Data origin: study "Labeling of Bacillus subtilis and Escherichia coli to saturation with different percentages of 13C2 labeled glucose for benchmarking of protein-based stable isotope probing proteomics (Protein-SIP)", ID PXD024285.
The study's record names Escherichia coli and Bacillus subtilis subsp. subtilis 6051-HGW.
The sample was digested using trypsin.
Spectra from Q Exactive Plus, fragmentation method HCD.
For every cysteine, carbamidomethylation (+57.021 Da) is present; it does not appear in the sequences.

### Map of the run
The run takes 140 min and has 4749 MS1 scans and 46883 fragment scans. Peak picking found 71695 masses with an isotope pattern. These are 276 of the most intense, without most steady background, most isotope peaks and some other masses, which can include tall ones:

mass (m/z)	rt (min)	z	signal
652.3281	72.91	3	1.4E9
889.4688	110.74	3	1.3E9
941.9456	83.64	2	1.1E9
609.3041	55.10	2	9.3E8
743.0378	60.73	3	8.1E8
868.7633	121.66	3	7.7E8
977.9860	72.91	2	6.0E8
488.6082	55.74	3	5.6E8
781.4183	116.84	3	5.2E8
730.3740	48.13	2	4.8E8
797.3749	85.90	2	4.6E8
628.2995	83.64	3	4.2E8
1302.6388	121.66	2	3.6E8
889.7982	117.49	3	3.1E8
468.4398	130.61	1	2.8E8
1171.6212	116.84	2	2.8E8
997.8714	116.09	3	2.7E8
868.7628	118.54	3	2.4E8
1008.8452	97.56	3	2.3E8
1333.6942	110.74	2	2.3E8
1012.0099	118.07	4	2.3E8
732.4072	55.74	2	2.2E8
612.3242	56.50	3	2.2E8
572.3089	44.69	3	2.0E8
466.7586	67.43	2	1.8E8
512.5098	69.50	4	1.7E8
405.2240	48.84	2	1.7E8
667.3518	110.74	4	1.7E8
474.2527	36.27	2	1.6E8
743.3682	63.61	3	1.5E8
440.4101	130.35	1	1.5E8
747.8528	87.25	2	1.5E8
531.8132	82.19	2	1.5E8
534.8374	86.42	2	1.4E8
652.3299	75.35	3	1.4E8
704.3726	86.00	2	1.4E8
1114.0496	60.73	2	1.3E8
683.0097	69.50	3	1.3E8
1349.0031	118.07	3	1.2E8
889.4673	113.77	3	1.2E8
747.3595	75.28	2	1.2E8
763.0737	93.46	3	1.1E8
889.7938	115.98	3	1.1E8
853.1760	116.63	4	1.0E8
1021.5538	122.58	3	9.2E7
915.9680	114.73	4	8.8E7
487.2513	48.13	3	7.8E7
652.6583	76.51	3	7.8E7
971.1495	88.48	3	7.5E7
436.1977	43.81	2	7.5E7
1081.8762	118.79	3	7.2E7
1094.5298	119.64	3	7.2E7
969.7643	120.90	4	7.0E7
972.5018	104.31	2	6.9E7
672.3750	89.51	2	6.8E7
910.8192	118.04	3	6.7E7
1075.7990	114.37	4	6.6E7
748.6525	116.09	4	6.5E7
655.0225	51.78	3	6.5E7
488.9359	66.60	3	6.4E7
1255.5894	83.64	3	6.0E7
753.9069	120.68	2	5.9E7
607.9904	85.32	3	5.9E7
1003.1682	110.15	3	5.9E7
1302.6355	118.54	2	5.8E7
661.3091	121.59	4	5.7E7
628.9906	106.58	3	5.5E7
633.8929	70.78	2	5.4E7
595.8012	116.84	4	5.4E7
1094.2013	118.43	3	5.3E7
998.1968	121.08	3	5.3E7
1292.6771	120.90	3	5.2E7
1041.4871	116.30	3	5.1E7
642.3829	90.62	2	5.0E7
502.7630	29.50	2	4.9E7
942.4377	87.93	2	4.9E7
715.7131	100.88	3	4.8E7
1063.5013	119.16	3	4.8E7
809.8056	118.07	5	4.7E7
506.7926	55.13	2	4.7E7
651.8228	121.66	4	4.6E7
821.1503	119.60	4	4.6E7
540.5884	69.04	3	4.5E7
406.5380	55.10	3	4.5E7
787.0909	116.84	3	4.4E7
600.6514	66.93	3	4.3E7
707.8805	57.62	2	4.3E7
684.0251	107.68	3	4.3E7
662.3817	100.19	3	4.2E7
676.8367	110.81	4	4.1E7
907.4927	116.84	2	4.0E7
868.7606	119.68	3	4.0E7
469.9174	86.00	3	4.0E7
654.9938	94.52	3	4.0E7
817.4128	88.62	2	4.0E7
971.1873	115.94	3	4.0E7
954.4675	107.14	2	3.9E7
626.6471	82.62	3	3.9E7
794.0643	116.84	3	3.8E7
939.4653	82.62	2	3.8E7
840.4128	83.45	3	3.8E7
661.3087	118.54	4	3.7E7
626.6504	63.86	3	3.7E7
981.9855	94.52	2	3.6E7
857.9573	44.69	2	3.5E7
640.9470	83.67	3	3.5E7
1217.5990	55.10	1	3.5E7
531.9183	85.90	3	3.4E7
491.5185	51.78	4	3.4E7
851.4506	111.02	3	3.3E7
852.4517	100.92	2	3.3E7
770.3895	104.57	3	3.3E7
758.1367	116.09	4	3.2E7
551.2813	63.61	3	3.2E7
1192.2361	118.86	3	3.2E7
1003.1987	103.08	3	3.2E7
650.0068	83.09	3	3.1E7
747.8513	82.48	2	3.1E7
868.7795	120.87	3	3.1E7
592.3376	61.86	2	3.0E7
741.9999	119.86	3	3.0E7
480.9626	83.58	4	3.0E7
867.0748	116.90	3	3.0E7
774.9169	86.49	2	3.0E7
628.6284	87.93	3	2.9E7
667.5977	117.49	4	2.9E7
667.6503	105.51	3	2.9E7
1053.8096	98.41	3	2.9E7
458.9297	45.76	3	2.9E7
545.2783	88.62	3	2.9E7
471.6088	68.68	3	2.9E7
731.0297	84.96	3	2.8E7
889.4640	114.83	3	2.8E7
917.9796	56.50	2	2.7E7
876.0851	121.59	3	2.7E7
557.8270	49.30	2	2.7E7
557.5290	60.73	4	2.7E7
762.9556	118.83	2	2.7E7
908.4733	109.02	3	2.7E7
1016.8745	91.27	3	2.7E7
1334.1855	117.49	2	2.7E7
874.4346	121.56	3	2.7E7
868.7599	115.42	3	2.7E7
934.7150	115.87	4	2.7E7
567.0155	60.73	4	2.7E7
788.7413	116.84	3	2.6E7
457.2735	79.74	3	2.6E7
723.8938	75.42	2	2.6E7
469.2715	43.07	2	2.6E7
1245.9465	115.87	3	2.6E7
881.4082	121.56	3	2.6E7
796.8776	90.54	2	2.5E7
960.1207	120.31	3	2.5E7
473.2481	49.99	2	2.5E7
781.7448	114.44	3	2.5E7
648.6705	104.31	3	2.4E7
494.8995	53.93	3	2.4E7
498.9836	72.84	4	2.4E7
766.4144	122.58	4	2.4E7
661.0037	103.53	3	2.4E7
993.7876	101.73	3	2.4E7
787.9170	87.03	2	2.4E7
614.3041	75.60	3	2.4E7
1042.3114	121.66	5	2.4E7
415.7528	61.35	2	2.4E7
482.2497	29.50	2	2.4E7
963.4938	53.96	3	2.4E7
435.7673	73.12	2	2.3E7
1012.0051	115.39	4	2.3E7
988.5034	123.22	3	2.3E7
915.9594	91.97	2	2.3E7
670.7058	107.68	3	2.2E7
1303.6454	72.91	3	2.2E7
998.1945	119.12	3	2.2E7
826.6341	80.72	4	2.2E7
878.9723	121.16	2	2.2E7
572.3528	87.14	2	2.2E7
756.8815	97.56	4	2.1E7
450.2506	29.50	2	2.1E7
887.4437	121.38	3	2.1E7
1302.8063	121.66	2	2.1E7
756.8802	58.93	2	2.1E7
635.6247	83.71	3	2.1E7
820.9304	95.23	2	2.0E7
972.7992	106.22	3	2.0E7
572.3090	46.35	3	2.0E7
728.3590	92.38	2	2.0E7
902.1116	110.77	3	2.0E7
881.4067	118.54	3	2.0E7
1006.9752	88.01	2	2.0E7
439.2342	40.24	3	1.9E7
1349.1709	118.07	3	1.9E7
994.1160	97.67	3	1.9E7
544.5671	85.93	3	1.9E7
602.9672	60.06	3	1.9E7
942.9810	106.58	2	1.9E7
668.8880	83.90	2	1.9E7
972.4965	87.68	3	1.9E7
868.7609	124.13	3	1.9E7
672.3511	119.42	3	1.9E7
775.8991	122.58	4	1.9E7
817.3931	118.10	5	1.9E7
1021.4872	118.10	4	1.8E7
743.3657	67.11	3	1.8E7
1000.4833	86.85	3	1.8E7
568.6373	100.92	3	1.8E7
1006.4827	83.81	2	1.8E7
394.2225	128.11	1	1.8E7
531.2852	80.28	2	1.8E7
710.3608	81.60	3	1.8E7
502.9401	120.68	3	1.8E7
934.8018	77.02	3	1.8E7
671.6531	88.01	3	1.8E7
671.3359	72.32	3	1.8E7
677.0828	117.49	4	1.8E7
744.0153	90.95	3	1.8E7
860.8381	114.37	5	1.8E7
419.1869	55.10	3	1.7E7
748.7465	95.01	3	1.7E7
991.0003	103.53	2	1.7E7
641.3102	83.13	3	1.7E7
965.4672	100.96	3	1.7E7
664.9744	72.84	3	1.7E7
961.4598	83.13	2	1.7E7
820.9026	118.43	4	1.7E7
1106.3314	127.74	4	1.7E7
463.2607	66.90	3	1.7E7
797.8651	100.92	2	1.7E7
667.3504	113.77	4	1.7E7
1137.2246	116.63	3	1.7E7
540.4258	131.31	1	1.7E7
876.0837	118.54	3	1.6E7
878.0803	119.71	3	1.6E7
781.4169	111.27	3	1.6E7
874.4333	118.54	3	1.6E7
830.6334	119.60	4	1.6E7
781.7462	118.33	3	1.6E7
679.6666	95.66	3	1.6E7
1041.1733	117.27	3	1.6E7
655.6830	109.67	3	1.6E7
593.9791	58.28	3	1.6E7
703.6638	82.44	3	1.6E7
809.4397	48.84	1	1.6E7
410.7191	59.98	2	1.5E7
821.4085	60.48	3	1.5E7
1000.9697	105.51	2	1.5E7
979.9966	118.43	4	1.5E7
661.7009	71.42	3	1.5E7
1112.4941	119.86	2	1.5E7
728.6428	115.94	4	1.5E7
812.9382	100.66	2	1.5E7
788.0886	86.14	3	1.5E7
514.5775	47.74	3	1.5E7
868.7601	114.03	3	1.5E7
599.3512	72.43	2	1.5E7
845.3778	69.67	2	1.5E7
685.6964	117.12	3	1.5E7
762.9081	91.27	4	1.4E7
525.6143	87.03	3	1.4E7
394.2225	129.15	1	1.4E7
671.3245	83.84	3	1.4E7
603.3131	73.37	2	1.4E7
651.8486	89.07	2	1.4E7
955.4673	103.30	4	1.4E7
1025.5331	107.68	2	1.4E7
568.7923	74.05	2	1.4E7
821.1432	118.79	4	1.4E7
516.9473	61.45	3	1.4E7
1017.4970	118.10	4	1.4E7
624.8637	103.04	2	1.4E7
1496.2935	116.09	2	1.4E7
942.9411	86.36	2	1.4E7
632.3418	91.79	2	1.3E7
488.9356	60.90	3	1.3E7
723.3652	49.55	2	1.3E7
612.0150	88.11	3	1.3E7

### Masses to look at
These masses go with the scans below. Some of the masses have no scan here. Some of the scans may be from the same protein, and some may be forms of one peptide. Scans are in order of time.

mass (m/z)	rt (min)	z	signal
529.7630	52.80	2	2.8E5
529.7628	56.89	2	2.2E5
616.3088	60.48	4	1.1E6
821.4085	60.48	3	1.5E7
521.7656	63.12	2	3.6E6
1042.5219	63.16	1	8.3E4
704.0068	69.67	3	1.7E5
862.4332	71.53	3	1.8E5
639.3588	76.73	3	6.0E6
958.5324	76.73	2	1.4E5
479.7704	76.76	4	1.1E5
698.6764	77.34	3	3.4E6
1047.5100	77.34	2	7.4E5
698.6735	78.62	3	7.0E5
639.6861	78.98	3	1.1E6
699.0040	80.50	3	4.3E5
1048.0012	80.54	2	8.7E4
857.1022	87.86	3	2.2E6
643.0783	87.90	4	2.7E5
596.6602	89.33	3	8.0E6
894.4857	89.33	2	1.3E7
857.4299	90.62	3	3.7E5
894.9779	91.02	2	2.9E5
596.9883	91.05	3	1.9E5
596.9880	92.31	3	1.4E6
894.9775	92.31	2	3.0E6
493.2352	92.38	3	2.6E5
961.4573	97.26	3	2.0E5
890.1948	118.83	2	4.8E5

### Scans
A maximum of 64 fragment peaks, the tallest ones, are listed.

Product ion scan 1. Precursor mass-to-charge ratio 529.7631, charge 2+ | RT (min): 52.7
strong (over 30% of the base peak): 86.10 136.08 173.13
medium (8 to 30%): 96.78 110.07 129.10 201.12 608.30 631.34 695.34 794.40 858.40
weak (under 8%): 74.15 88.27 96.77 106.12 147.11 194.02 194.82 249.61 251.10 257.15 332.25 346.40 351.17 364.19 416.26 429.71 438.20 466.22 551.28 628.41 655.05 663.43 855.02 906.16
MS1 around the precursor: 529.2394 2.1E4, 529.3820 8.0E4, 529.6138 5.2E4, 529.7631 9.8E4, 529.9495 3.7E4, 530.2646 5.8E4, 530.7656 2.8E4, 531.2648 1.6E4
Plausible peptides: {"SLYSGISGM[+15.9949]K": 0.99}
Protein: Flagellar basal-body rod protein FlgG (flgG, P23446)
Matched peaks: [(173.13, "a(2)+"), (136.08, "Y immonium"), (86.10, "L/I immonium"), (201.12, "b(2)+"), (695.34, "y(7)+"), (858.40, "y(8)+"), (794.40, "y(8)-CH4SO+"), (631.34, "y(7)-CH4SO+"), (608.30, "y(6)+"), (129.10, "y(1)-H2O+"), (429.71, "y(8)++"), (147.11, "y(1)+"), (438.20, "y(4)+"), (551.28, "y(5)+"), (351.17, "y(3)+"), (364.19, "b(3)+"), (251.10, "int. YS")]

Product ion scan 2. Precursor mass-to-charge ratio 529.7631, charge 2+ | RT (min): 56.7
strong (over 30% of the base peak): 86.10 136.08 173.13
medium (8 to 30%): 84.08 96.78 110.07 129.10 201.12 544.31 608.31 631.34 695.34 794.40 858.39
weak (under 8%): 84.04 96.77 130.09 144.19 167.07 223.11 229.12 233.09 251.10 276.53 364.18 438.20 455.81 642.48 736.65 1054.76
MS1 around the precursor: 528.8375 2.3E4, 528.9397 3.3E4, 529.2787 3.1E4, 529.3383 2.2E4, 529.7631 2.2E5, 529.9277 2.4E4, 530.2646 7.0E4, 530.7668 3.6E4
Same precursor as scan 1, but 4 min later. Shared peaks include scan 1's b(2)+, b(3)+, y(4)+, y(6)+, y(7)+ and y(8)+.
Plausible peptides: {"SLYSGISGM[+15.9949]K": 0.90}
Protein: Flagellar basal-body rod protein FlgG (flgG, P23446)
Matched peaks: [(136.08, "Y immonium"), (173.13, "a(2)+"), (86.10, "L/I immonium"), (695.34, "y(7)+"), (84.08, "K-NH3 immonium"), (129.10, "y(1)-H2O+"), (201.12, "b(2)+"), (631.34, "y(7)-CH4SO+"), (794.40, "y(8)-CH4SO+"), (858.39, "y(8)+"), (608.31, "y(6)+"), (544.31, "y(6)-CH4SO+"), (438.20, "y(4)+"), (251.10, "int. YS"), (130.09, "y(1)-NH3+"), (223.11, "int. YS-CO"), (364.18, "b(3)+"), (233.09, "int. YS-H2O")]

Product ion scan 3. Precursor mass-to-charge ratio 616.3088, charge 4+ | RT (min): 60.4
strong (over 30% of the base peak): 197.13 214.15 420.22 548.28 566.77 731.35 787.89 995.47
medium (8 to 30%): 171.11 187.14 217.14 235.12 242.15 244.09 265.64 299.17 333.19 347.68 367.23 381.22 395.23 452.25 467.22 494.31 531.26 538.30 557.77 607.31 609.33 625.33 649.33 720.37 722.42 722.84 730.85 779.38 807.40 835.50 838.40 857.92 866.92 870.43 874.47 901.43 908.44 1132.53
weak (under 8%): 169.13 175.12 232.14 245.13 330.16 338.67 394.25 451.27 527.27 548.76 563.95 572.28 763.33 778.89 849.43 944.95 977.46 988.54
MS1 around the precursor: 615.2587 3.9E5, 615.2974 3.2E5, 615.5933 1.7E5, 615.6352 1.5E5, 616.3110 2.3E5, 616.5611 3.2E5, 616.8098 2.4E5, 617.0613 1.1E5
Plausible peptides: {"QIGLGSSSGTIDTIHSTSATQSTGR": 0.99}
Protein: Flagellar basal-body rod protein FlgG (flgG, P23446)
Matched peaks: [(420.22, "y(4)+"), (731.35, "y(14)++"), (548.28, "y(5)+"), (995.47, "y(10)+"), (214.15, "a(2)+"), (566.77, "y(11)++"), (787.89, "y(15)++"), (908.44, "y(9)+"), (649.33, "y(6)+"), (333.19, "y(3)+"), (557.77, "y(11)-H2O++"), (1132.53, "y(11)+"), (857.92, "y(17)-H2O++"), (531.26, "y(5)-NH3+"), (870.43, "b(10)-H2O+"), (265.64, "y(5)-H2O++"), (722.84, "y(14)-NH3++"), (901.43, "y(18)-H2O++"), (807.40, "y(8)+"), (452.25, "b(5)-NH3+"), (242.15, "b(2)+"), (171.11, "int. IG"), (866.92, "y(17)++"), (625.33, "b(7)-H2O+"), (538.30, "b(6)-H2O+"), (779.38, "y(15)-NH3++"), (395.23, "b(4)-NH3+"), (299.17, "b(3)+"), (467.22, "int. DTIH"), (720.37, "y(7)+"), (175.12, "y(1)+"), (944.95, "y(19)-H2O++"), (232.14, "y(2)+"), (977.46, "y(10)-H2O+"), (330.16, "int. TID"), (778.89, "y(15)-H2O++"), (394.25, "b(4)-H2O+"), (451.27, "b(5)-H2O+")]

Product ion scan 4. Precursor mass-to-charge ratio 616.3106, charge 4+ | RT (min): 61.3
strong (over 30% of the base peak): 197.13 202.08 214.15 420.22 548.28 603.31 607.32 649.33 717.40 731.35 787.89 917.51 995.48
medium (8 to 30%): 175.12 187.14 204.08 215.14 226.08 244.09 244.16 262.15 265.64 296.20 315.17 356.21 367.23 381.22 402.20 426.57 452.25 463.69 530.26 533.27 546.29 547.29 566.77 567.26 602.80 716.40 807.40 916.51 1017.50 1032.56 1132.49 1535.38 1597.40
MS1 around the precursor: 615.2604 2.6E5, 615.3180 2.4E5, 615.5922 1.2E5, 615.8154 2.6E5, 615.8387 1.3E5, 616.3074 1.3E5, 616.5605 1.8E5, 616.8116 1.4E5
The same precursor as scan 3. The peaks in common include that scan's y(4)+, y(5)+, y(6)+, y(8)+, y(10)+, y(11)++, y(14)++ and y(15)++.
Plausible peptides: {"QIGLGSSSGTIDTIHSTSATQSTGR": 0.90}
Protein: Flagellar basal-body rod protein FlgG (flgG, P23446)
Matched peaks: [(420.22, "y(4)+"), (995.48, "y(10)+"), (731.35, "y(14)++"), (649.33, "y(6)+"), (787.89, "y(15)++"), (548.28, "y(5)+"), (214.15, "a(2)+"), (807.40, "y(8)+"), (566.77, "y(11)++"), (452.25, "b(5)-NH3+"), (175.12, "y(1)+"), (265.64, "y(5)-H2O++"), (530.26, "y(5)-H2O+")]
Probably co-isolated: SNISLIGPTGSGK [z=2] - b(2)+ 202.08, b(3)+ 315.17, b(4)+ 402.20, y(7)+ 603.31, y(8)+ 716.40, y(10)+ 916.51

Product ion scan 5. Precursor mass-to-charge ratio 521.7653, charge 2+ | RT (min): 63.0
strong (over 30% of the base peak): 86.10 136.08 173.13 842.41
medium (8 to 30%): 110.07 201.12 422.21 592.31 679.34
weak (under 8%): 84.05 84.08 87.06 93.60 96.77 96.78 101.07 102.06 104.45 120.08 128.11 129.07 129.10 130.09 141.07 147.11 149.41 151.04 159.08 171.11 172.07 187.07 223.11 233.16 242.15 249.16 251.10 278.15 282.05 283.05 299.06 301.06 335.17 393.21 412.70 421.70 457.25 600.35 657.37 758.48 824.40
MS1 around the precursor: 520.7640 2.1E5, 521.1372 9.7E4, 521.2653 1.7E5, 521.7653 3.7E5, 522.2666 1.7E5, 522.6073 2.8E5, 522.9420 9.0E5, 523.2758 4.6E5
Against scan 1, the neutral mass is about 16.00 Da lighter. The peaks in common include that scan's b(2)+ and y(1)+. Shifted by that mass: scan 1's y(3)+ to 335.17, y(4)+ to 422.21, y(6)+ to 592.31, y(7)+ to 679.34, y(8)+ to 842.41.
Plausible peptides: {"SLYSGISGMK": 0.99}
Protein: Flagellar basal-body rod protein FlgG (flgG, P23446)
Matched peaks: [(173.13, "a(2)+"), (136.08, "Y immonium"), (86.10, "L/I immonium"), (842.41, "y(8)+"), (679.34, "y(7)+"), (201.12, "b(2)+"), (592.31, "y(6)+"), (422.21, "y(4)+"), (129.10, "y(1)-H2O+"), (84.08, "K-NH3 immonium"), (223.11, "int. YS-CO"), (147.11, "y(1)+"), (335.17, "y(3)+"), (251.10, "int. YS"), (130.09, "y(1)-NH3+"), (278.15, "y(2)+"), (824.40, "y(8)-H2O+"), (412.70, "y(8)-H2O++"), (171.11, "int. GI")]

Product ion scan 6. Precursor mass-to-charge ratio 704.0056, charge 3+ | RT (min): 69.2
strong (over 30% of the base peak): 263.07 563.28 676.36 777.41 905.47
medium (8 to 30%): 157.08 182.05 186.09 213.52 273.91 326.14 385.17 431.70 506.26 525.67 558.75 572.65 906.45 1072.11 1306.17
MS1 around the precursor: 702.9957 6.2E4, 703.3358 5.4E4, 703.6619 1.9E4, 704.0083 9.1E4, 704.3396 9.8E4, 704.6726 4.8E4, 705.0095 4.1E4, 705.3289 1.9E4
Plausible peptides: {"DM[+15.9949]VSQTIAGGSAAGATIGGTNSK": 0.90}
Protein: Flagellar basal-body rod protein FlgG (flgG, P23446)
Matched peaks: [(905.47, "y(10)+"), (563.28, "y(6)+"), (263.07, "b(2)+"), (777.41, "y(8)+"), (676.36, "y(7)+"), (506.26, "y(5)+"), (385.17, "b(4)-CH4SO+"), (186.09, "int. AGG")]

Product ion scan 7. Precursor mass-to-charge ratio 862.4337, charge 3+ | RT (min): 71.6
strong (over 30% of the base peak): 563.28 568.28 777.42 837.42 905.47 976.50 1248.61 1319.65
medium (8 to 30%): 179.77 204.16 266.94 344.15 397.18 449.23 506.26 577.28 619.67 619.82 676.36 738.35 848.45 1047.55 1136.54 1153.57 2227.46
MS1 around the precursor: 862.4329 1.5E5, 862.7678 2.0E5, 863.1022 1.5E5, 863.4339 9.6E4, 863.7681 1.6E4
Compared with scan 6, the neutral mass is about 475.28 Da heavier. Shared peaks include that scan's y(5)+, y(6)+, y(7)+, y(8)+ and y(10)+. Shifted by that mass: scan 6's b(2)+ to 738.35 (b(6)+ here).
Plausible peptides: {"VTFKDM[+15.9949]VSQTIAGGSAAGATIGGTNSK": 0.99}
Protein: Flagellar basal-body rod protein FlgG (flgG, P23446)
Matched peaks: [(905.47, "y(10)+"), (563.28, "y(6)+"), (976.50, "y(11)+"), (568.28, "b(10)-H2O++"), (1319.65, "y(16)+"), (1248.61, "y(15)+"), (777.42, "y(8)+"), (837.42, "b(7)+"), (506.26, "y(5)+"), (1047.55, "y(12)+"), (676.36, "y(7)+"), (577.28, "b(10)++"), (1153.57, "b(10)+"), (848.45, "y(9)+"), (1136.54, "b(10)-NH3+"), (738.35, "b(6)+"), (449.23, "y(4)+")]

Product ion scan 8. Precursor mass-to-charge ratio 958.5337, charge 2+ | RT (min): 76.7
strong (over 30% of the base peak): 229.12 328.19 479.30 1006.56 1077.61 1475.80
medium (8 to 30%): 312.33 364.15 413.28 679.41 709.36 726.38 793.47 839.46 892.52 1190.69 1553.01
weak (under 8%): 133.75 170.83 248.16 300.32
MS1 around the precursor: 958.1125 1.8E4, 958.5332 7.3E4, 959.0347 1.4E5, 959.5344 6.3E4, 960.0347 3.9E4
Plausible peptides: {"LDVIGNNIANVNTVGFKK": 0.99}
Protein: Flagellar basal-body rod protein FlgG (flgG, P23446)
Matched peaks: [(1077.61, "y(10)+"), (328.19, "b(3)+"), (1475.80, "y(14)+"), (1006.56, "y(9)+"), (479.30, "y(4)+"), (229.12, "b(2)+"), (793.47, "y(7)+"), (1190.69, "y(11)+"), (679.41, "y(6)+"), (726.38, "b(7)+"), (892.52, "y(8)+"), (839.46, "b(8)+"), (709.36, "b(7)-NH3+")]

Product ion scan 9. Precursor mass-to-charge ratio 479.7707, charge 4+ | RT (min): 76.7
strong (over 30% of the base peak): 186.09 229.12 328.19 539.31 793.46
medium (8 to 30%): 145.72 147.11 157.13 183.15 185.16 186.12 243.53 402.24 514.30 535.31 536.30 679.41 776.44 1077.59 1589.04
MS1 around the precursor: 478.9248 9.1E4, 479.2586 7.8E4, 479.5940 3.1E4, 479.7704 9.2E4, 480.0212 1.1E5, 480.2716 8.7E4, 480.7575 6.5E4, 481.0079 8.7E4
Same neutral mass as scan 8, in a different charge state and at about the same time. The peaks in common include scan 8's b(2)+, b(3)+, y(6)+, y(7)+ and y(10)+.
Plausible peptides: {"LDVIGNNIANVNTVGFKK": 0.90}
Protein: Flagellar basal-body rod protein FlgG (flgG, P23446)
Matched peaks: [(186.09, "int. AN"), (328.19, "b(3)+"), (539.31, "y(10)++"), (793.46, "y(7)+"), (229.12, "b(2)+"), (1077.59, "y(10)+"), (679.41, "y(6)+"), (776.44, "y(7)-NH3+"), (147.11, "y(1)+")]

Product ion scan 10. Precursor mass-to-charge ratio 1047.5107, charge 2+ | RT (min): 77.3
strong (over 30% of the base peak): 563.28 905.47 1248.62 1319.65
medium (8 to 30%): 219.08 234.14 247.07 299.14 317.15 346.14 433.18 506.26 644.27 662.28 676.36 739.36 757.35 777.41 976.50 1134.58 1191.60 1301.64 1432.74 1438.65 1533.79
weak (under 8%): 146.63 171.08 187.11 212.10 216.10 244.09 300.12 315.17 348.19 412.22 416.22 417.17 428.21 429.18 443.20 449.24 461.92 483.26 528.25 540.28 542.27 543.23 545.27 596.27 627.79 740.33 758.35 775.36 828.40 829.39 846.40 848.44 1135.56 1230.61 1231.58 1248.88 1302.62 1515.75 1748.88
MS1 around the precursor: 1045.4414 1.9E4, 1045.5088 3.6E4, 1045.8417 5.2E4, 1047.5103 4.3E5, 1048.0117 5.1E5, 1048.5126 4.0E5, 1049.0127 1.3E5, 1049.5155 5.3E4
Relative to scan 6, the neutral mass is about 15.99 Da lighter. Recurring here: scan 6's y(5)+, y(6)+, y(7)+, y(8)+ and y(10)+. Shifted by that mass: scan 6's b(2)+ to 247.07.
Plausible peptides: {"DMVSQTIAGGSAAGATIGGTNSK": 0.99}
Protein: Flagellar basal-body rod protein FlgG (flgG, P23446)
Matched peaks: [(1319.65, "y(16)+"), (1248.62, "y(15)+"), (563.28, "y(6)+"), (905.47, "y(10)+"), (976.50, "y(11)+"), (644.27, "b(6)-H2O+"), (247.07, "b(2)+"), (1191.60, "y(14)+"), (777.41, "y(8)+"), (1533.79, "y(18)+"), (219.08, "a(2)+"), (1432.74, "y(17)+"), (676.36, "y(7)+"), (1134.58, "y(13)+"), (346.14, "b(3)+"), (757.35, "b(7)-H2O+"), (662.28, "b(6)+"), (299.14, "int. SQT-H2O"), (317.15, "int. SQT"), (506.26, "y(5)+"), (1301.64, "y(16)-H2O+"), (234.14, "y(2)+"), (433.18, "b(4)+"), (848.44, "y(9)+"), (216.10, "int. SQ"), (348.19, "y(3)+"), (1230.61, "y(15)-H2O+"), (1231.58, "y(15)-NH3+"), (775.36, "b(7)+"), (846.40, "b(8)+"), (545.27, "y(6)-H2O+"), (315.17, "int. VSQ"), (1748.88, "y(20)+"), (449.24, "y(4)+"), (758.35, "b(7)-NH3+"), (828.40, "b(8)-H2O+"), (1302.62, "y(16)-NH3+"), (416.22, "int. VSQT"), (187.11, "int. VS")]

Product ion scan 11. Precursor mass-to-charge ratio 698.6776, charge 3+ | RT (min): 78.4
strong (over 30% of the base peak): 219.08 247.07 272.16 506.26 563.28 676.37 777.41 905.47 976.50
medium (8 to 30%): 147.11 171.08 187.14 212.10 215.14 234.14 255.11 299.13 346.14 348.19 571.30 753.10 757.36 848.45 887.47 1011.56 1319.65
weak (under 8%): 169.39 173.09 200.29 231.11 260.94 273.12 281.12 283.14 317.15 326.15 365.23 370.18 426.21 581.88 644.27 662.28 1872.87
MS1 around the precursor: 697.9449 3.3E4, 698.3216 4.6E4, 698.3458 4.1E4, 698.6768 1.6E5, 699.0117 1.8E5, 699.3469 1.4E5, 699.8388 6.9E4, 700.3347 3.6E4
The same neutral mass as scan 10, at another charge. Recurring here: that scan's y(5)+, y(6)+, y(7)+, y(8)+, y(9)+, y(10)+, y(11)+ and y(16)+.
Plausible peptides: {"DMVSQTIAGGSAAGATIGGTNSK": 0.99}
Protein: Flagellar basal-body rod protein FlgG (flgG, P23446)
Matched peaks: [(563.28, "y(6)+"), (247.07, "b(2)+"), (219.08, "a(2)+"), (905.47, "y(10)+"), (777.41, "y(8)+"), (676.37, "y(7)+"), (506.26, "y(5)+"), (272.16, "int. TIG"), (976.50, "y(11)+"), (346.14, "b(3)+"), (187.14, "int. TI-CO"), (299.13, "int. SQT-H2O"), (147.11, "y(1)+"), (234.14, "y(2)+"), (215.14, "int. TI"), (848.45, "y(9)+"), (348.19, "y(3)+"), (757.36, "b(7)-H2O+"), (887.47, "y(10)-H2O+"), (1319.65, "y(16)+"), (255.11, "int. GTN-H2O"), (644.27, "b(6)-H2O+"), (273.12, "int. GTN"), (173.09, "int. AT"), (662.28, "b(6)+"), (317.15, "int. SQT")]

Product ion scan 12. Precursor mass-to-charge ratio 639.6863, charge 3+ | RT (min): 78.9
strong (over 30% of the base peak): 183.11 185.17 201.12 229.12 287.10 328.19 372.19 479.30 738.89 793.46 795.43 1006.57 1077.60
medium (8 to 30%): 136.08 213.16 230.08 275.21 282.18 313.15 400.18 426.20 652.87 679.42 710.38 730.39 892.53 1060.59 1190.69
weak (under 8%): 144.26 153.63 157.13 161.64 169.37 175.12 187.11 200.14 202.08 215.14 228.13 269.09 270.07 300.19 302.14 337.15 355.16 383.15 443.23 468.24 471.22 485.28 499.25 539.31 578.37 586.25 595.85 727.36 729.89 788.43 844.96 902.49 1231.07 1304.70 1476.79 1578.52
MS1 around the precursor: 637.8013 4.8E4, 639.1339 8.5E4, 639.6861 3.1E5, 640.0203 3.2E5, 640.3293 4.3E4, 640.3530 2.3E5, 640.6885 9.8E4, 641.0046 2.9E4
Against scan 9, the neutral mass is about 0.98 Da heavier. Shared peaks include that scan's b(2)+, b(3)+, y(6)+, y(7)+, y(10)+ and y(10)++.
Plausible peptides: {"LDVIGN[+0.9840]NIANVNTVGFKK": 0.90, "LDVIGNN[+0.9840]IANVNTVGFKK": 0.05}
The peaks do not settle the modification site.
Protein: Flagellar basal-body rod protein FlgG (flgG, P23446)
Matched peaks (best match): [(229.12, "b(2)+"), (1077.60, "y(10)+"), (328.19, "b(3)+"), (738.89, "y(14)++"), (795.43, "y(15)++"), (1006.57, "y(9)+"), (185.17, "int. VI-CO"), (793.46, "y(7)+"), (201.12, "a(2)+"), (479.30, "y(4)+"), (372.19, "int. NTVG"), (287.10, "int. GN[+0.9840]N"), (652.87, "y(12)++"), (400.18, "int. IGN[+0.9840]N"), (892.53, "y(8)+"), (1190.69, "y(11)+"), (710.38, "y(13)++"), (230.08, "int. N[+0.9840]N"), (730.39, "y(14)-NH3++"), (275.21, "y(2)+"), (213.16, "int. VI"), (1060.59, "y(10)-NH3+"), (679.42, "y(6)+"), (1476.79, "y(14)+"), (539.31, "y(10)++"), (844.96, "y(16)++"), (578.37, "y(5)+"), (300.19, "a(3)+"), (595.85, "y(11)++"), (202.08, "int. N[+0.9840]N-CO"), (228.13, "int. NI"), (902.49, "y(17)++"), (727.36, "b(7)+"), (200.14, "int. NI-CO"), (729.89, "y(14)-H2O++")]

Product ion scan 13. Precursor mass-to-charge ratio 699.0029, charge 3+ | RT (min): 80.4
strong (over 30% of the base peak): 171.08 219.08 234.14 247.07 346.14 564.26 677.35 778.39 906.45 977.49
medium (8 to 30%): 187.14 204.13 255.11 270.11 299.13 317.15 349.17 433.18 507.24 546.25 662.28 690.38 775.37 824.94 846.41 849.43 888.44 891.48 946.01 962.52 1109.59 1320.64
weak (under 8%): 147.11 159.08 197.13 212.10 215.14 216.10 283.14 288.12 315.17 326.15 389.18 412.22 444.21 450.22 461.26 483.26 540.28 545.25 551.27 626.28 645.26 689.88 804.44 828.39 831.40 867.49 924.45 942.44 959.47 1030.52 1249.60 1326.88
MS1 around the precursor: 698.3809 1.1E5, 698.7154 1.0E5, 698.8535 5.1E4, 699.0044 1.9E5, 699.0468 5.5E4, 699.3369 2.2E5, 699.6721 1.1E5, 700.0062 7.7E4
Relative to scan 11, this peptide measures about 0.98 Da heavier. The peaks in common include that scan's b(2)+, b(3)+, b(6)+, y(1)+ and y(2)+. Shifted by that mass: scan 11's y(3)+ to 349.17, y(5)+ to 507.24, y(6)+ to 564.26, y(7)+ to 677.35, y(8)+ to 778.39.
Plausible peptides: {"DMVSQTIAGGSAAGATIGGTN[+0.9840]SK": 0.99}
Protein: Flagellar basal-body rod protein FlgG (flgG, P23446)
Matched peaks: [(247.07, "b(2)+"), (219.08, "a(2)+"), (564.26, "y(6)+"), (234.14, "y(2)+"), (906.45, "y(10)+"), (677.35, "y(7)+"), (778.39, "y(8)+"), (977.49, "y(11)+"), (346.14, "b(3)+"), (849.43, "y(9)+"), (349.17, "y(3)+"), (187.14, "int. TI-CO"), (507.24, "y(5)+"), (775.37, "b(7)+"), (662.28, "b(6)+"), (1320.64, "y(16)+"), (546.25, "y(6)-H2O+"), (433.18, "b(4)+"), (888.44, "y(10)-H2O+"), (299.13, "int. SQT-H2O"), (846.41, "b(8)+"), (317.15, "int. SQT"), (159.08, "int. SA"), (450.22, "y(4)+"), (197.13, "int. TI-H2O"), (942.44, "b(10)-H2O+"), (215.14, "int. TI"), (959.47, "y(11)-H2O+"), (315.17, "int. VSQ"), (147.11, "y(1)+"), (828.39, "b(8)-H2O+"), (216.10, "int. SQ"), (1030.52, "y(12)-H2O+"), (1249.60, "y(15)+")]

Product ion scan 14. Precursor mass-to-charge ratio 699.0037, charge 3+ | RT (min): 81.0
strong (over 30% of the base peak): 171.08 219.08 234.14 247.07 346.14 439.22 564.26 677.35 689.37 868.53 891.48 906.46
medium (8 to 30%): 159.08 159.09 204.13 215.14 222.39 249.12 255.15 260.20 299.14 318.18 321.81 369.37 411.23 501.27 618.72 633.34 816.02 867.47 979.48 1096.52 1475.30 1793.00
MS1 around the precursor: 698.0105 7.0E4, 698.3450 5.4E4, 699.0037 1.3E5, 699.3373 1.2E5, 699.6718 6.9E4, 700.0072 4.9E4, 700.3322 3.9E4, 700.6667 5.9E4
The same precursor as scan 13. Shared peaks include scan 13's b(2)+, b(3)+, y(2)+, y(6)+, y(7)+ and y(10)+.
Plausible peptides: {"DMVSQTIAGGSAAGATIGGTN[+0.9840]SK": 0.85, "none of these": 0.15}
Protein: Flagellar basal-body rod protein FlgG (flgG, P23446)
Matched peaks: [(564.26, "y(6)+"), (906.46, "y(10)+"), (219.08, "a(2)+"), (247.07, "b(2)+"), (234.14, "y(2)+"), (346.14, "b(3)+"), (677.35, "y(7)+"), (215.14, "int. TI"), (159.08, "int. SA")]

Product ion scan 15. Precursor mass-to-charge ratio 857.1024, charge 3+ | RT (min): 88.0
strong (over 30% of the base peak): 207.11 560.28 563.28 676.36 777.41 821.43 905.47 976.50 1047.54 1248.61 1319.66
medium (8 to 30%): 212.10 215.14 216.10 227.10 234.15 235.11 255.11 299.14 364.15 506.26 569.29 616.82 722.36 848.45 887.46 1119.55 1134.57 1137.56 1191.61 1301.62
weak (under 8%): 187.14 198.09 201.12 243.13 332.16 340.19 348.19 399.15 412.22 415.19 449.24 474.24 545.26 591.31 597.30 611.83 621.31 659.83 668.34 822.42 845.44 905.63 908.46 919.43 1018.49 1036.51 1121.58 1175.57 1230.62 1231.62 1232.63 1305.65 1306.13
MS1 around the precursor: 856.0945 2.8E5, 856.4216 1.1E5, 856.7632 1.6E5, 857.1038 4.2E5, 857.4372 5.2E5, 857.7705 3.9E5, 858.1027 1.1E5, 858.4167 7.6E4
Compared with scan 7, the neutral mass is about 15.99 Da lighter. Shared peaks include scan 7's y(7)+, y(8)+, y(9)+, y(10)+, y(11)+, y(12)+, y(15)+ and y(16)+. Moved by the same mass, divided by the ion's charge: scan 7's b(6)+ to 722.36, b(7)+ to 821.43, b(10)+ to 1137.56, b(10)++ to 569.29.
Plausible peptides: {"VTFKDMVSQTIAGGSAAGATIGGTNSK": 0.99}
Protein: Flagellar basal-body rod protein FlgG (flgG, P23446)
Matched peaks: [(905.47, "y(10)+"), (563.28, "y(6)+"), (976.50, "y(11)+"), (1248.61, "y(15)+"), (1319.66, "y(16)+"), (777.41, "y(8)+"), (560.28, "b(10)-H2O++"), (821.43, "b(7)+"), (1047.54, "y(12)+"), (676.36, "y(7)+"), (506.26, "y(5)+"), (1137.56, "b(10)+"), (1191.61, "y(14)+"), (1119.55, "b(10)-H2O+"), (722.36, "b(6)+"), (216.10, "int. SQ"), (616.82, "b(11)-H2O++"), (1134.57, "y(13)+"), (848.45, "y(9)+"), (569.29, "b(10)++"), (215.14, "int. TI"), (887.46, "y(10)-H2O+"), (234.15, "y(2)+"), (449.24, "y(4)+"), (187.14, "int. TI-CO"), (201.12, "b(2)+"), (348.19, "b(3)+"), (1232.63, "b(11)-H2O+"), (1036.51, "b(9)+"), (474.24, "int. KDMV"), (1231.62, "y(15)-H2O+ 13C"), (908.46, "b(8)+"), (545.26, "y(6)-H2O+"), (591.31, "b(5)+"), (1018.49, "b(9)-H2O+"), (822.42, "y(19)-H2O++"), (1230.62, "y(15)-H2O+"), (198.09, "int. SQ-H2O")]

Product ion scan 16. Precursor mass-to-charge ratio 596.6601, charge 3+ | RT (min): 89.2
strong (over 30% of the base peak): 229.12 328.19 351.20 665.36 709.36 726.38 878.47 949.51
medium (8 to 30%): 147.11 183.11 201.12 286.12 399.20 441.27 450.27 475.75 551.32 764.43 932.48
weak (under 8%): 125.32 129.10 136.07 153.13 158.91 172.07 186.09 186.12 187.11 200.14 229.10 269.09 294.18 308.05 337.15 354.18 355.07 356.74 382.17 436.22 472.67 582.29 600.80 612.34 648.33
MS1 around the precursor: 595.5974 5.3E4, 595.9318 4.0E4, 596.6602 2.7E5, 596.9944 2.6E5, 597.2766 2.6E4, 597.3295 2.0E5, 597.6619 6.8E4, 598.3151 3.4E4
Against scan 8, this peptide measures about 128.09 Da lighter. Recurring here: scan 8's b(2)+, b(3)+ and b(7)+. Shifted by that mass: scan 8's y(4)+ to 351.20 (y(3)+ here), y(6)+ to 551.32 (y(5)+ here), y(7)+ to 665.36 (y(6)+ here), y(8)+ to 764.43 (y(7)+ here), y(9)+ to 878.47 (y(8)+ here).
Plausible peptides: {"LDVIGNNIANVNTVGFK": 0.99}
Protein: Flagellar basal-body rod protein FlgG (flgG, P23446)
Matched peaks: [(949.51, "y(9)+"), (878.47, "y(8)+"), (665.36, "y(6)+"), (328.19, "b(3)+"), (726.38, "b(7)+"), (229.12, "b(2)+"), (351.20, "y(3)+"), (709.36, "b(7)-NH3+"), (764.43, "y(7)+"), (932.48, "y(9)-NH3+"), (450.27, "y(4)+"), (201.12, "a(2)+"), (286.12, "int. GNN"), (441.27, "b(4)+"), (399.20, "int. IGNN"), (147.11, "y(1)+"), (551.32, "y(5)+"), (186.09, "int. AN"), (294.18, "y(2)+"), (612.34, "b(6)+"), (648.33, "y(6)-NH3+"), (172.07, "int. GN"), (129.10, "y(1)-H2O+")]

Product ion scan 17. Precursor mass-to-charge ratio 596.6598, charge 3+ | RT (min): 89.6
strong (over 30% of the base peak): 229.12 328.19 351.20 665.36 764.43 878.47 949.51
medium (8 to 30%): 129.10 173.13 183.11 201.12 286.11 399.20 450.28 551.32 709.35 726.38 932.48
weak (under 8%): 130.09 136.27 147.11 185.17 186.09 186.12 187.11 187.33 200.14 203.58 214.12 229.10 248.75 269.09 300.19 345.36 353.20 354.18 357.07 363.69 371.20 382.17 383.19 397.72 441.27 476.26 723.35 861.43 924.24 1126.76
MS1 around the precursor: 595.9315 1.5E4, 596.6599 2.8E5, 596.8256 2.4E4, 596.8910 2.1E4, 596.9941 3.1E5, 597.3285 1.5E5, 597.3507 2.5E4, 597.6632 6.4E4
Same precursor as scan 16 and at about the same time. Recurring here: that scan's y(1)+, y(3)+, y(4)+, y(5)+, y(6)+, y(7)+, y(8)+ and y(9)+.
Plausible peptides: {"LDVIGNNIANVNTVGFK": 0.99}
Protein: Flagellar basal-body rod protein FlgG (flgG, P23446)
Matched peaks: [(949.51, "y(9)+"), (665.36, "y(6)+"), (878.47, "y(8)+"), (328.19, "b(3)+"), (229.12, "b(2)+"), (351.20, "y(3)+"), (764.43, "y(7)+"), (709.35, "b(7)-NH3+"), (726.38, "b(7)+"), (399.20, "int. IGNN"), (932.48, "y(9)-NH3+"), (201.12, "a(2)+"), (551.32, "y(5)+"), (129.10, "y(1)-H2O+"), (286.11, "int. GNN"), (450.28, "y(4)+"), (441.27, "b(4)+"), (130.09, "y(1)-NH3+"), (186.12, "int. NV-CO"), (300.19, "a(3)+"), (147.11, "y(1)+"), (186.09, "int. AN"), (214.12, "int. NV")]

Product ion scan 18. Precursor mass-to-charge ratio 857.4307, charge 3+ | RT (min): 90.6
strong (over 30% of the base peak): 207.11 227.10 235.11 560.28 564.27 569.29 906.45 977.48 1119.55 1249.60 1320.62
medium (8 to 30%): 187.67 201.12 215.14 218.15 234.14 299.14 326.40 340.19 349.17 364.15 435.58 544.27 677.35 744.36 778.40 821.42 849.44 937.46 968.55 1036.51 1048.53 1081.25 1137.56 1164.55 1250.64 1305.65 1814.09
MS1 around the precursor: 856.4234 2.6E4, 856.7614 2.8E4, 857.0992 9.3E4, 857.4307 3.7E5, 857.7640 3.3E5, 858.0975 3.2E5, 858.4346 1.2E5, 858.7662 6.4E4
Against scan 15, this peptide measures about 0.98 Da heavier. The peaks in common include scan 15's b(2)+, b(7)+, b(9)+, b(10)+, b(10)++ and y(2)+. Shifted by that mass: that scan's y(6)+ to 564.27, y(7)+ to 677.35, y(8)+ to 778.40, y(9)+ to 849.44, y(10)+ to 906.45.
Plausible peptides: {"VTFKDMVSQTIAGGSAAGATIGGTN[+0.9840]SK": 0.98}
Protein: Flagellar basal-body rod protein FlgG (flgG, P23446)
Matched peaks: [(906.45, "y(10)+"), (977.48, "y(11)+"), (1249.60, "y(15)+"), (1320.62, "y(16)+"), (564.27, "y(6)+"), (1119.55, "b(10)-H2O+"), (560.28, "b(10)-H2O++"), (569.29, "b(10)++"), (821.42, "b(7)+"), (778.40, "y(8)+"), (349.17, "y(3)+"), (1036.51, "b(9)+"), (1137.56, "b(10)+"), (677.35, "y(7)+"), (1048.53, "y(12)+"), (234.14, "y(2)+"), (849.44, "y(9)+"), (1250.64, "b(11)+"), (215.14, "int. TI"), (201.12, "b(2)+")]

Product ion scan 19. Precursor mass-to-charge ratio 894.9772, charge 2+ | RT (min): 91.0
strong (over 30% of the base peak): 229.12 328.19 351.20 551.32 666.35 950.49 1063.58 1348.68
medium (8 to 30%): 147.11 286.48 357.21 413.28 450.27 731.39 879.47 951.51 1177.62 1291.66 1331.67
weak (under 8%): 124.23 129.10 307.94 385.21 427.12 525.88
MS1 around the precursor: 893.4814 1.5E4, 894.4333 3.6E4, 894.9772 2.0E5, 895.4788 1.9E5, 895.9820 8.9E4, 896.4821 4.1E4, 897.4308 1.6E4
Compared with scan 16, this peptide measures about 0.98 Da heavier. The peaks in common include that scan's b(2)+, b(3)+, y(1)+, y(3)+, y(4)+ and y(5)+. Shifted by that mass: scan 16's y(6)+ to 666.35, y(8)+ to 879.47, y(9)+ to 950.49.
Plausible peptides: {"LDVIGNNIANVN[+0.9840]TVGFK": 0.98}
Protein: Flagellar basal-body rod protein FlgG (flgG, P23446)
Matched peaks: [(950.49, "y(9)+"), (1348.68, "y(13)+"), (328.19, "b(3)+"), (666.35, "y(6)+"), (551.32, "y(5)+"), (1063.58, "y(10)+"), (229.12, "b(2)+"), (351.20, "y(3)+"), (879.47, "y(8)+"), (450.27, "y(4)+"), (1177.62, "y(11)+"), (1291.66, "y(12)+"), (147.11, "y(1)+"), (731.39, "y(14)++"), (1331.67, "y(13)-NH3+"), (385.21, "int. DVIG"), (129.10, "y(1)-H2O+")]

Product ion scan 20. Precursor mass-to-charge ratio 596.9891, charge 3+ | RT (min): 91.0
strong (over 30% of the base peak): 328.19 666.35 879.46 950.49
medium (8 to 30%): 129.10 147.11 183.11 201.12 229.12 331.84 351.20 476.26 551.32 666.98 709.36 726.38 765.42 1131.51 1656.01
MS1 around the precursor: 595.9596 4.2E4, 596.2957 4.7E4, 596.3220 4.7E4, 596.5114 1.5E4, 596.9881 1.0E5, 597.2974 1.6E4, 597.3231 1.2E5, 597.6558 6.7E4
The same neutral mass as scan 19, in a different charge state and at about the same time. The peaks in common include that scan's b(2)+, b(3)+, y(1)+, y(3)+, y(5)+, y(6)+, y(8)+ and y(9)+.
Plausible peptides: {"LDVIGNNIANVN[+0.9840]TVGFK": 0.99}
Protein: Flagellar basal-body rod protein FlgG (flgG, P23446)
Matched peaks: [(666.35, "y(6)+"), (950.49, "y(9)+"), (879.46, "y(8)+"), (328.19, "b(3)+"), (229.12, "b(2)+"), (765.42, "y(7)+"), (551.32, "y(5)+"), (201.12, "a(2)+"), (726.38, "b(7)+"), (147.11, "y(1)+"), (709.36, "b(7)-NH3+"), (351.20, "y(3)+"), (129.10, "y(1)-H2O+")]

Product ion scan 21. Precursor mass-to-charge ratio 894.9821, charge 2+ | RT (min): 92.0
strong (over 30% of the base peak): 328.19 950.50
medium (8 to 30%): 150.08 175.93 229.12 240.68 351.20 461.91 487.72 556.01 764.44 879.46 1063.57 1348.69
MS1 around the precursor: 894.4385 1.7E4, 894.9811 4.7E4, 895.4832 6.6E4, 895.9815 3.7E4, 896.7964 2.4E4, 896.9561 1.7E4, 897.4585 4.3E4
The same neutral mass as scan 20, in a different charge state. A modification may sit on another residue here, which would move the fragments between the two sites. The peaks in common include scan 20's b(2)+, b(3)+, y(3)+, y(8)+ and y(9)+.
Plausible peptides: {"LDVIGNNIAN[+0.9840]VNTVGFK": 0.75, "LDVIGNNIANVN[+0.9840]TVGFK": 0.25}
The peaks do not settle the modification site.
Protein: Flagellar basal-body rod protein FlgG (flgG, P23446)
Matched peaks (best match): [(950.50, "y(9)+"), (328.19, "b(3)+"), (1348.69, "y(13)+"), (879.46, "y(8)+"), (351.20, "y(3)+"), (764.44, "y(7)+"), (1063.57, "y(10)+"), (229.12, "b(2)+")]

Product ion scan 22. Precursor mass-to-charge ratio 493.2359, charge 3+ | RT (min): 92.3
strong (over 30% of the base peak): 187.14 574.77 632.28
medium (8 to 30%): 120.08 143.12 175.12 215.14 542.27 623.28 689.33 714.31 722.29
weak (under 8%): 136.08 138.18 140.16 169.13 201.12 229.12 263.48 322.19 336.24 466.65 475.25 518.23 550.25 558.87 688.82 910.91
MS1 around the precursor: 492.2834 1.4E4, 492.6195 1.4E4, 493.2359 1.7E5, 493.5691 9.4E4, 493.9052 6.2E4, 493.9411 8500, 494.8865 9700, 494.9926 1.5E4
Plausible peptides: {"TLDLAIDGDGYFR with a sodium ion in place of a proton (+21.982 Da); the site is not settled": 0.90}
Protein: Flagellar basal-body rod protein FlgG (flgG, P23446)
Matched peaks: [(187.14, "a(2)+"), (632.28, "y(11)++"), (574.77, "y(10)++"), (542.27, "y(4)+"), (120.08, "F immonium"), (175.12, "y(1)+"), (714.31, "y(6)+"), (215.14, "b(2)+"), (623.28, "y(11)-H2O++"), (201.12, "int. LD-CO"), (688.82, "y(12)++"), (136.08, "Y immonium"), (518.23, "y(9)++"), (322.19, "y(2)+"), (229.12, "int. LD")]

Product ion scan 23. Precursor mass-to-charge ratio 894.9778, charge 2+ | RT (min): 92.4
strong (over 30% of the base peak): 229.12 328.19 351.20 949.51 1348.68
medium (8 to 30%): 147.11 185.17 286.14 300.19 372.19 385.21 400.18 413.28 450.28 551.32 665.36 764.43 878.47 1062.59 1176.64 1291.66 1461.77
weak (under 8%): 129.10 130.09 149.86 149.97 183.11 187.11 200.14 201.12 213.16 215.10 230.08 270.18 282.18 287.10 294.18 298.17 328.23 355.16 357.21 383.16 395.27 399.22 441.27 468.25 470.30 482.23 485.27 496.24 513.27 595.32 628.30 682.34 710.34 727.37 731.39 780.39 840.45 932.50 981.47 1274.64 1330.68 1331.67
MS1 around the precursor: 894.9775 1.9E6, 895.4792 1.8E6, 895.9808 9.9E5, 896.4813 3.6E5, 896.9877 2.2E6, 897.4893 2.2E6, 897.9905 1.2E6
Same precursor as scan 19. A modification may sit on another residue here, which would move the fragments between the two sites. Shared peaks include that scan's b(3)+, y(1)+, y(3)+, y(4)+, y(5)+, y(12)+, y(13)+ and y(14)++.
Plausible peptides: {"LDVIGN[+0.9840]NIANVNTVGFK": 0.95}
Protein: Flagellar basal-body rod protein FlgG (flgG, P23446)
Matched peaks: [(328.19, "b(3)+"), (1348.68, "y(13)+"), (949.51, "y(9)+"), (229.12, "b(2)+"), (351.20, "y(3)+"), (665.36, "y(6)+"), (878.47, "y(8)+"), (1062.59, "y(10)+"), (1291.66, "y(12)+"), (185.17, "int. VI-CO"), (1176.64, "y(11)+"), (764.43, "y(7)+"), (413.28, "a(4)+"), (385.21, "int. DVIG"), (1461.77, "y(14)+"), (300.19, "a(3)+"), (450.28, "y(4)+"), (400.18, "int. IGN[+0.9840]N"), (551.32, "y(5)+"), (372.19, "int. NTVG"), (286.14, "int. IGN[+0.9840]"), (147.11, "y(1)+"), (1331.67, "y(13)-NH3+"), (201.12, "a(2)+"), (727.37, "b(7)+"), (1330.68, "y(13)-H2O+"), (287.10, "int. GN[+0.9840]N"), (731.39, "y(14)++"), (441.27, "b(4)+"), (213.16, "int. VI"), (129.10, "y(1)-H2O+"), (130.09, "y(1)-NH3+"), (710.34, "b(7)-NH3+"), (215.10, "int. DV"), (840.45, "b(8)+"), (294.18, "y(2)+"), (230.08, "int. N[+0.9840]N"), (595.32, "b(6)-H2O+"), (187.11, "int. DV-CO"), (1274.64, "y(12)-NH3+"), (270.18, "int. VIG")]

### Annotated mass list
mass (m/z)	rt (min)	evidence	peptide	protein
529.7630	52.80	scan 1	SLYSGISGM[+15.9949]K	flgG
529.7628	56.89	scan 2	SLYSGISGM[+15.9949]K	flgG
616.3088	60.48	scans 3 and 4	QIGLGSSSGTIDTIHSTSATQSTGR	flgG
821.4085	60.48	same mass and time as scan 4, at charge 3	QIGLGSSSGTIDTIHSTSATQSTGR	flgG
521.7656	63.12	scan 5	SLYSGISGMK	flgG
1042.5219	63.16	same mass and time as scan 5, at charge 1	SLYSGISGMK	flgG
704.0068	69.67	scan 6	DM[+15.9949]VSQTIAGGSAAGATIGGTNSK	flgG
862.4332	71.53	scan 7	VTFKDM[+15.9949]VSQTIAGGSAAGATIGGTNSK	flgG
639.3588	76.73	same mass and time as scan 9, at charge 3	LDVIGNNIANVNTVGFKK	flgG
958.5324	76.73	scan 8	LDVIGNNIANVNTVGFKK	flgG
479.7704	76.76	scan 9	LDVIGNNIANVNTVGFKK	flgG
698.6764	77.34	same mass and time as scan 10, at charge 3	DMVSQTIAGGSAAGATIGGTNSK	flgG
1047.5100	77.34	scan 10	DMVSQTIAGGSAAGATIGGTNSK	flgG
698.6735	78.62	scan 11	DMVSQTIAGGSAAGATIGGTNSK	flgG
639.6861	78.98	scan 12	LDVIGN[+0.9840]NIANVNTVGFKK (site uncertain)	flgG
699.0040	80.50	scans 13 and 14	DMVSQTIAGGSAAGATIGGTN[+0.9840]SK	flgG
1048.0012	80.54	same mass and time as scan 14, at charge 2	DMVSQTIAGGSAAGATIGGTN[+0.9840]SK	flgG
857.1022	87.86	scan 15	VTFKDMVSQTIAGGSAAGATIGGTNSK	flgG
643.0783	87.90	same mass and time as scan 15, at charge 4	VTFKDMVSQTIAGGSAAGATIGGTNSK	flgG
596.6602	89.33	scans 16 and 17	LDVIGNNIANVNTVGFK	flgG
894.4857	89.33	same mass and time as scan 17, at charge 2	LDVIGNNIANVNTVGFK	flgG
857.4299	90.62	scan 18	VTFKDMVSQTIAGGSAAGATIGGTN[+0.9840]SK	flgG
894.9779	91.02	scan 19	LDVIGNNIANVN[+0.9840]TVGFK	flgG
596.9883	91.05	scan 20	LDVIGNNIANVN[+0.9840]TVGFK	flgG
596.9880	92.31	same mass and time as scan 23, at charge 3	LDVIGN[+0.9840]NIANVNTVGFK	flgG
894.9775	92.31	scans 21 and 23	LDVIGN[+0.9840]NIANVNTVGFK	flgG
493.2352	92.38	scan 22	TLDLAIDGDGYFR with a sodium ion in place of a proton (+21.982 Da); the site is not settled	flgG
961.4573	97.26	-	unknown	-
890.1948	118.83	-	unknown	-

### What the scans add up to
- Scans 1, 2, 3, 4, 5, 6, 7, 8, 9, 10, 11, 12, 13, 14, 15, 16, 17, 18, 19, 20, 21, 22 and 23: 7 peptides of Flagellar basal-body rod protein FlgG (flgG, P23446). These scans cover residues 4-13, 19-36 and 39-103 of its 264 residues.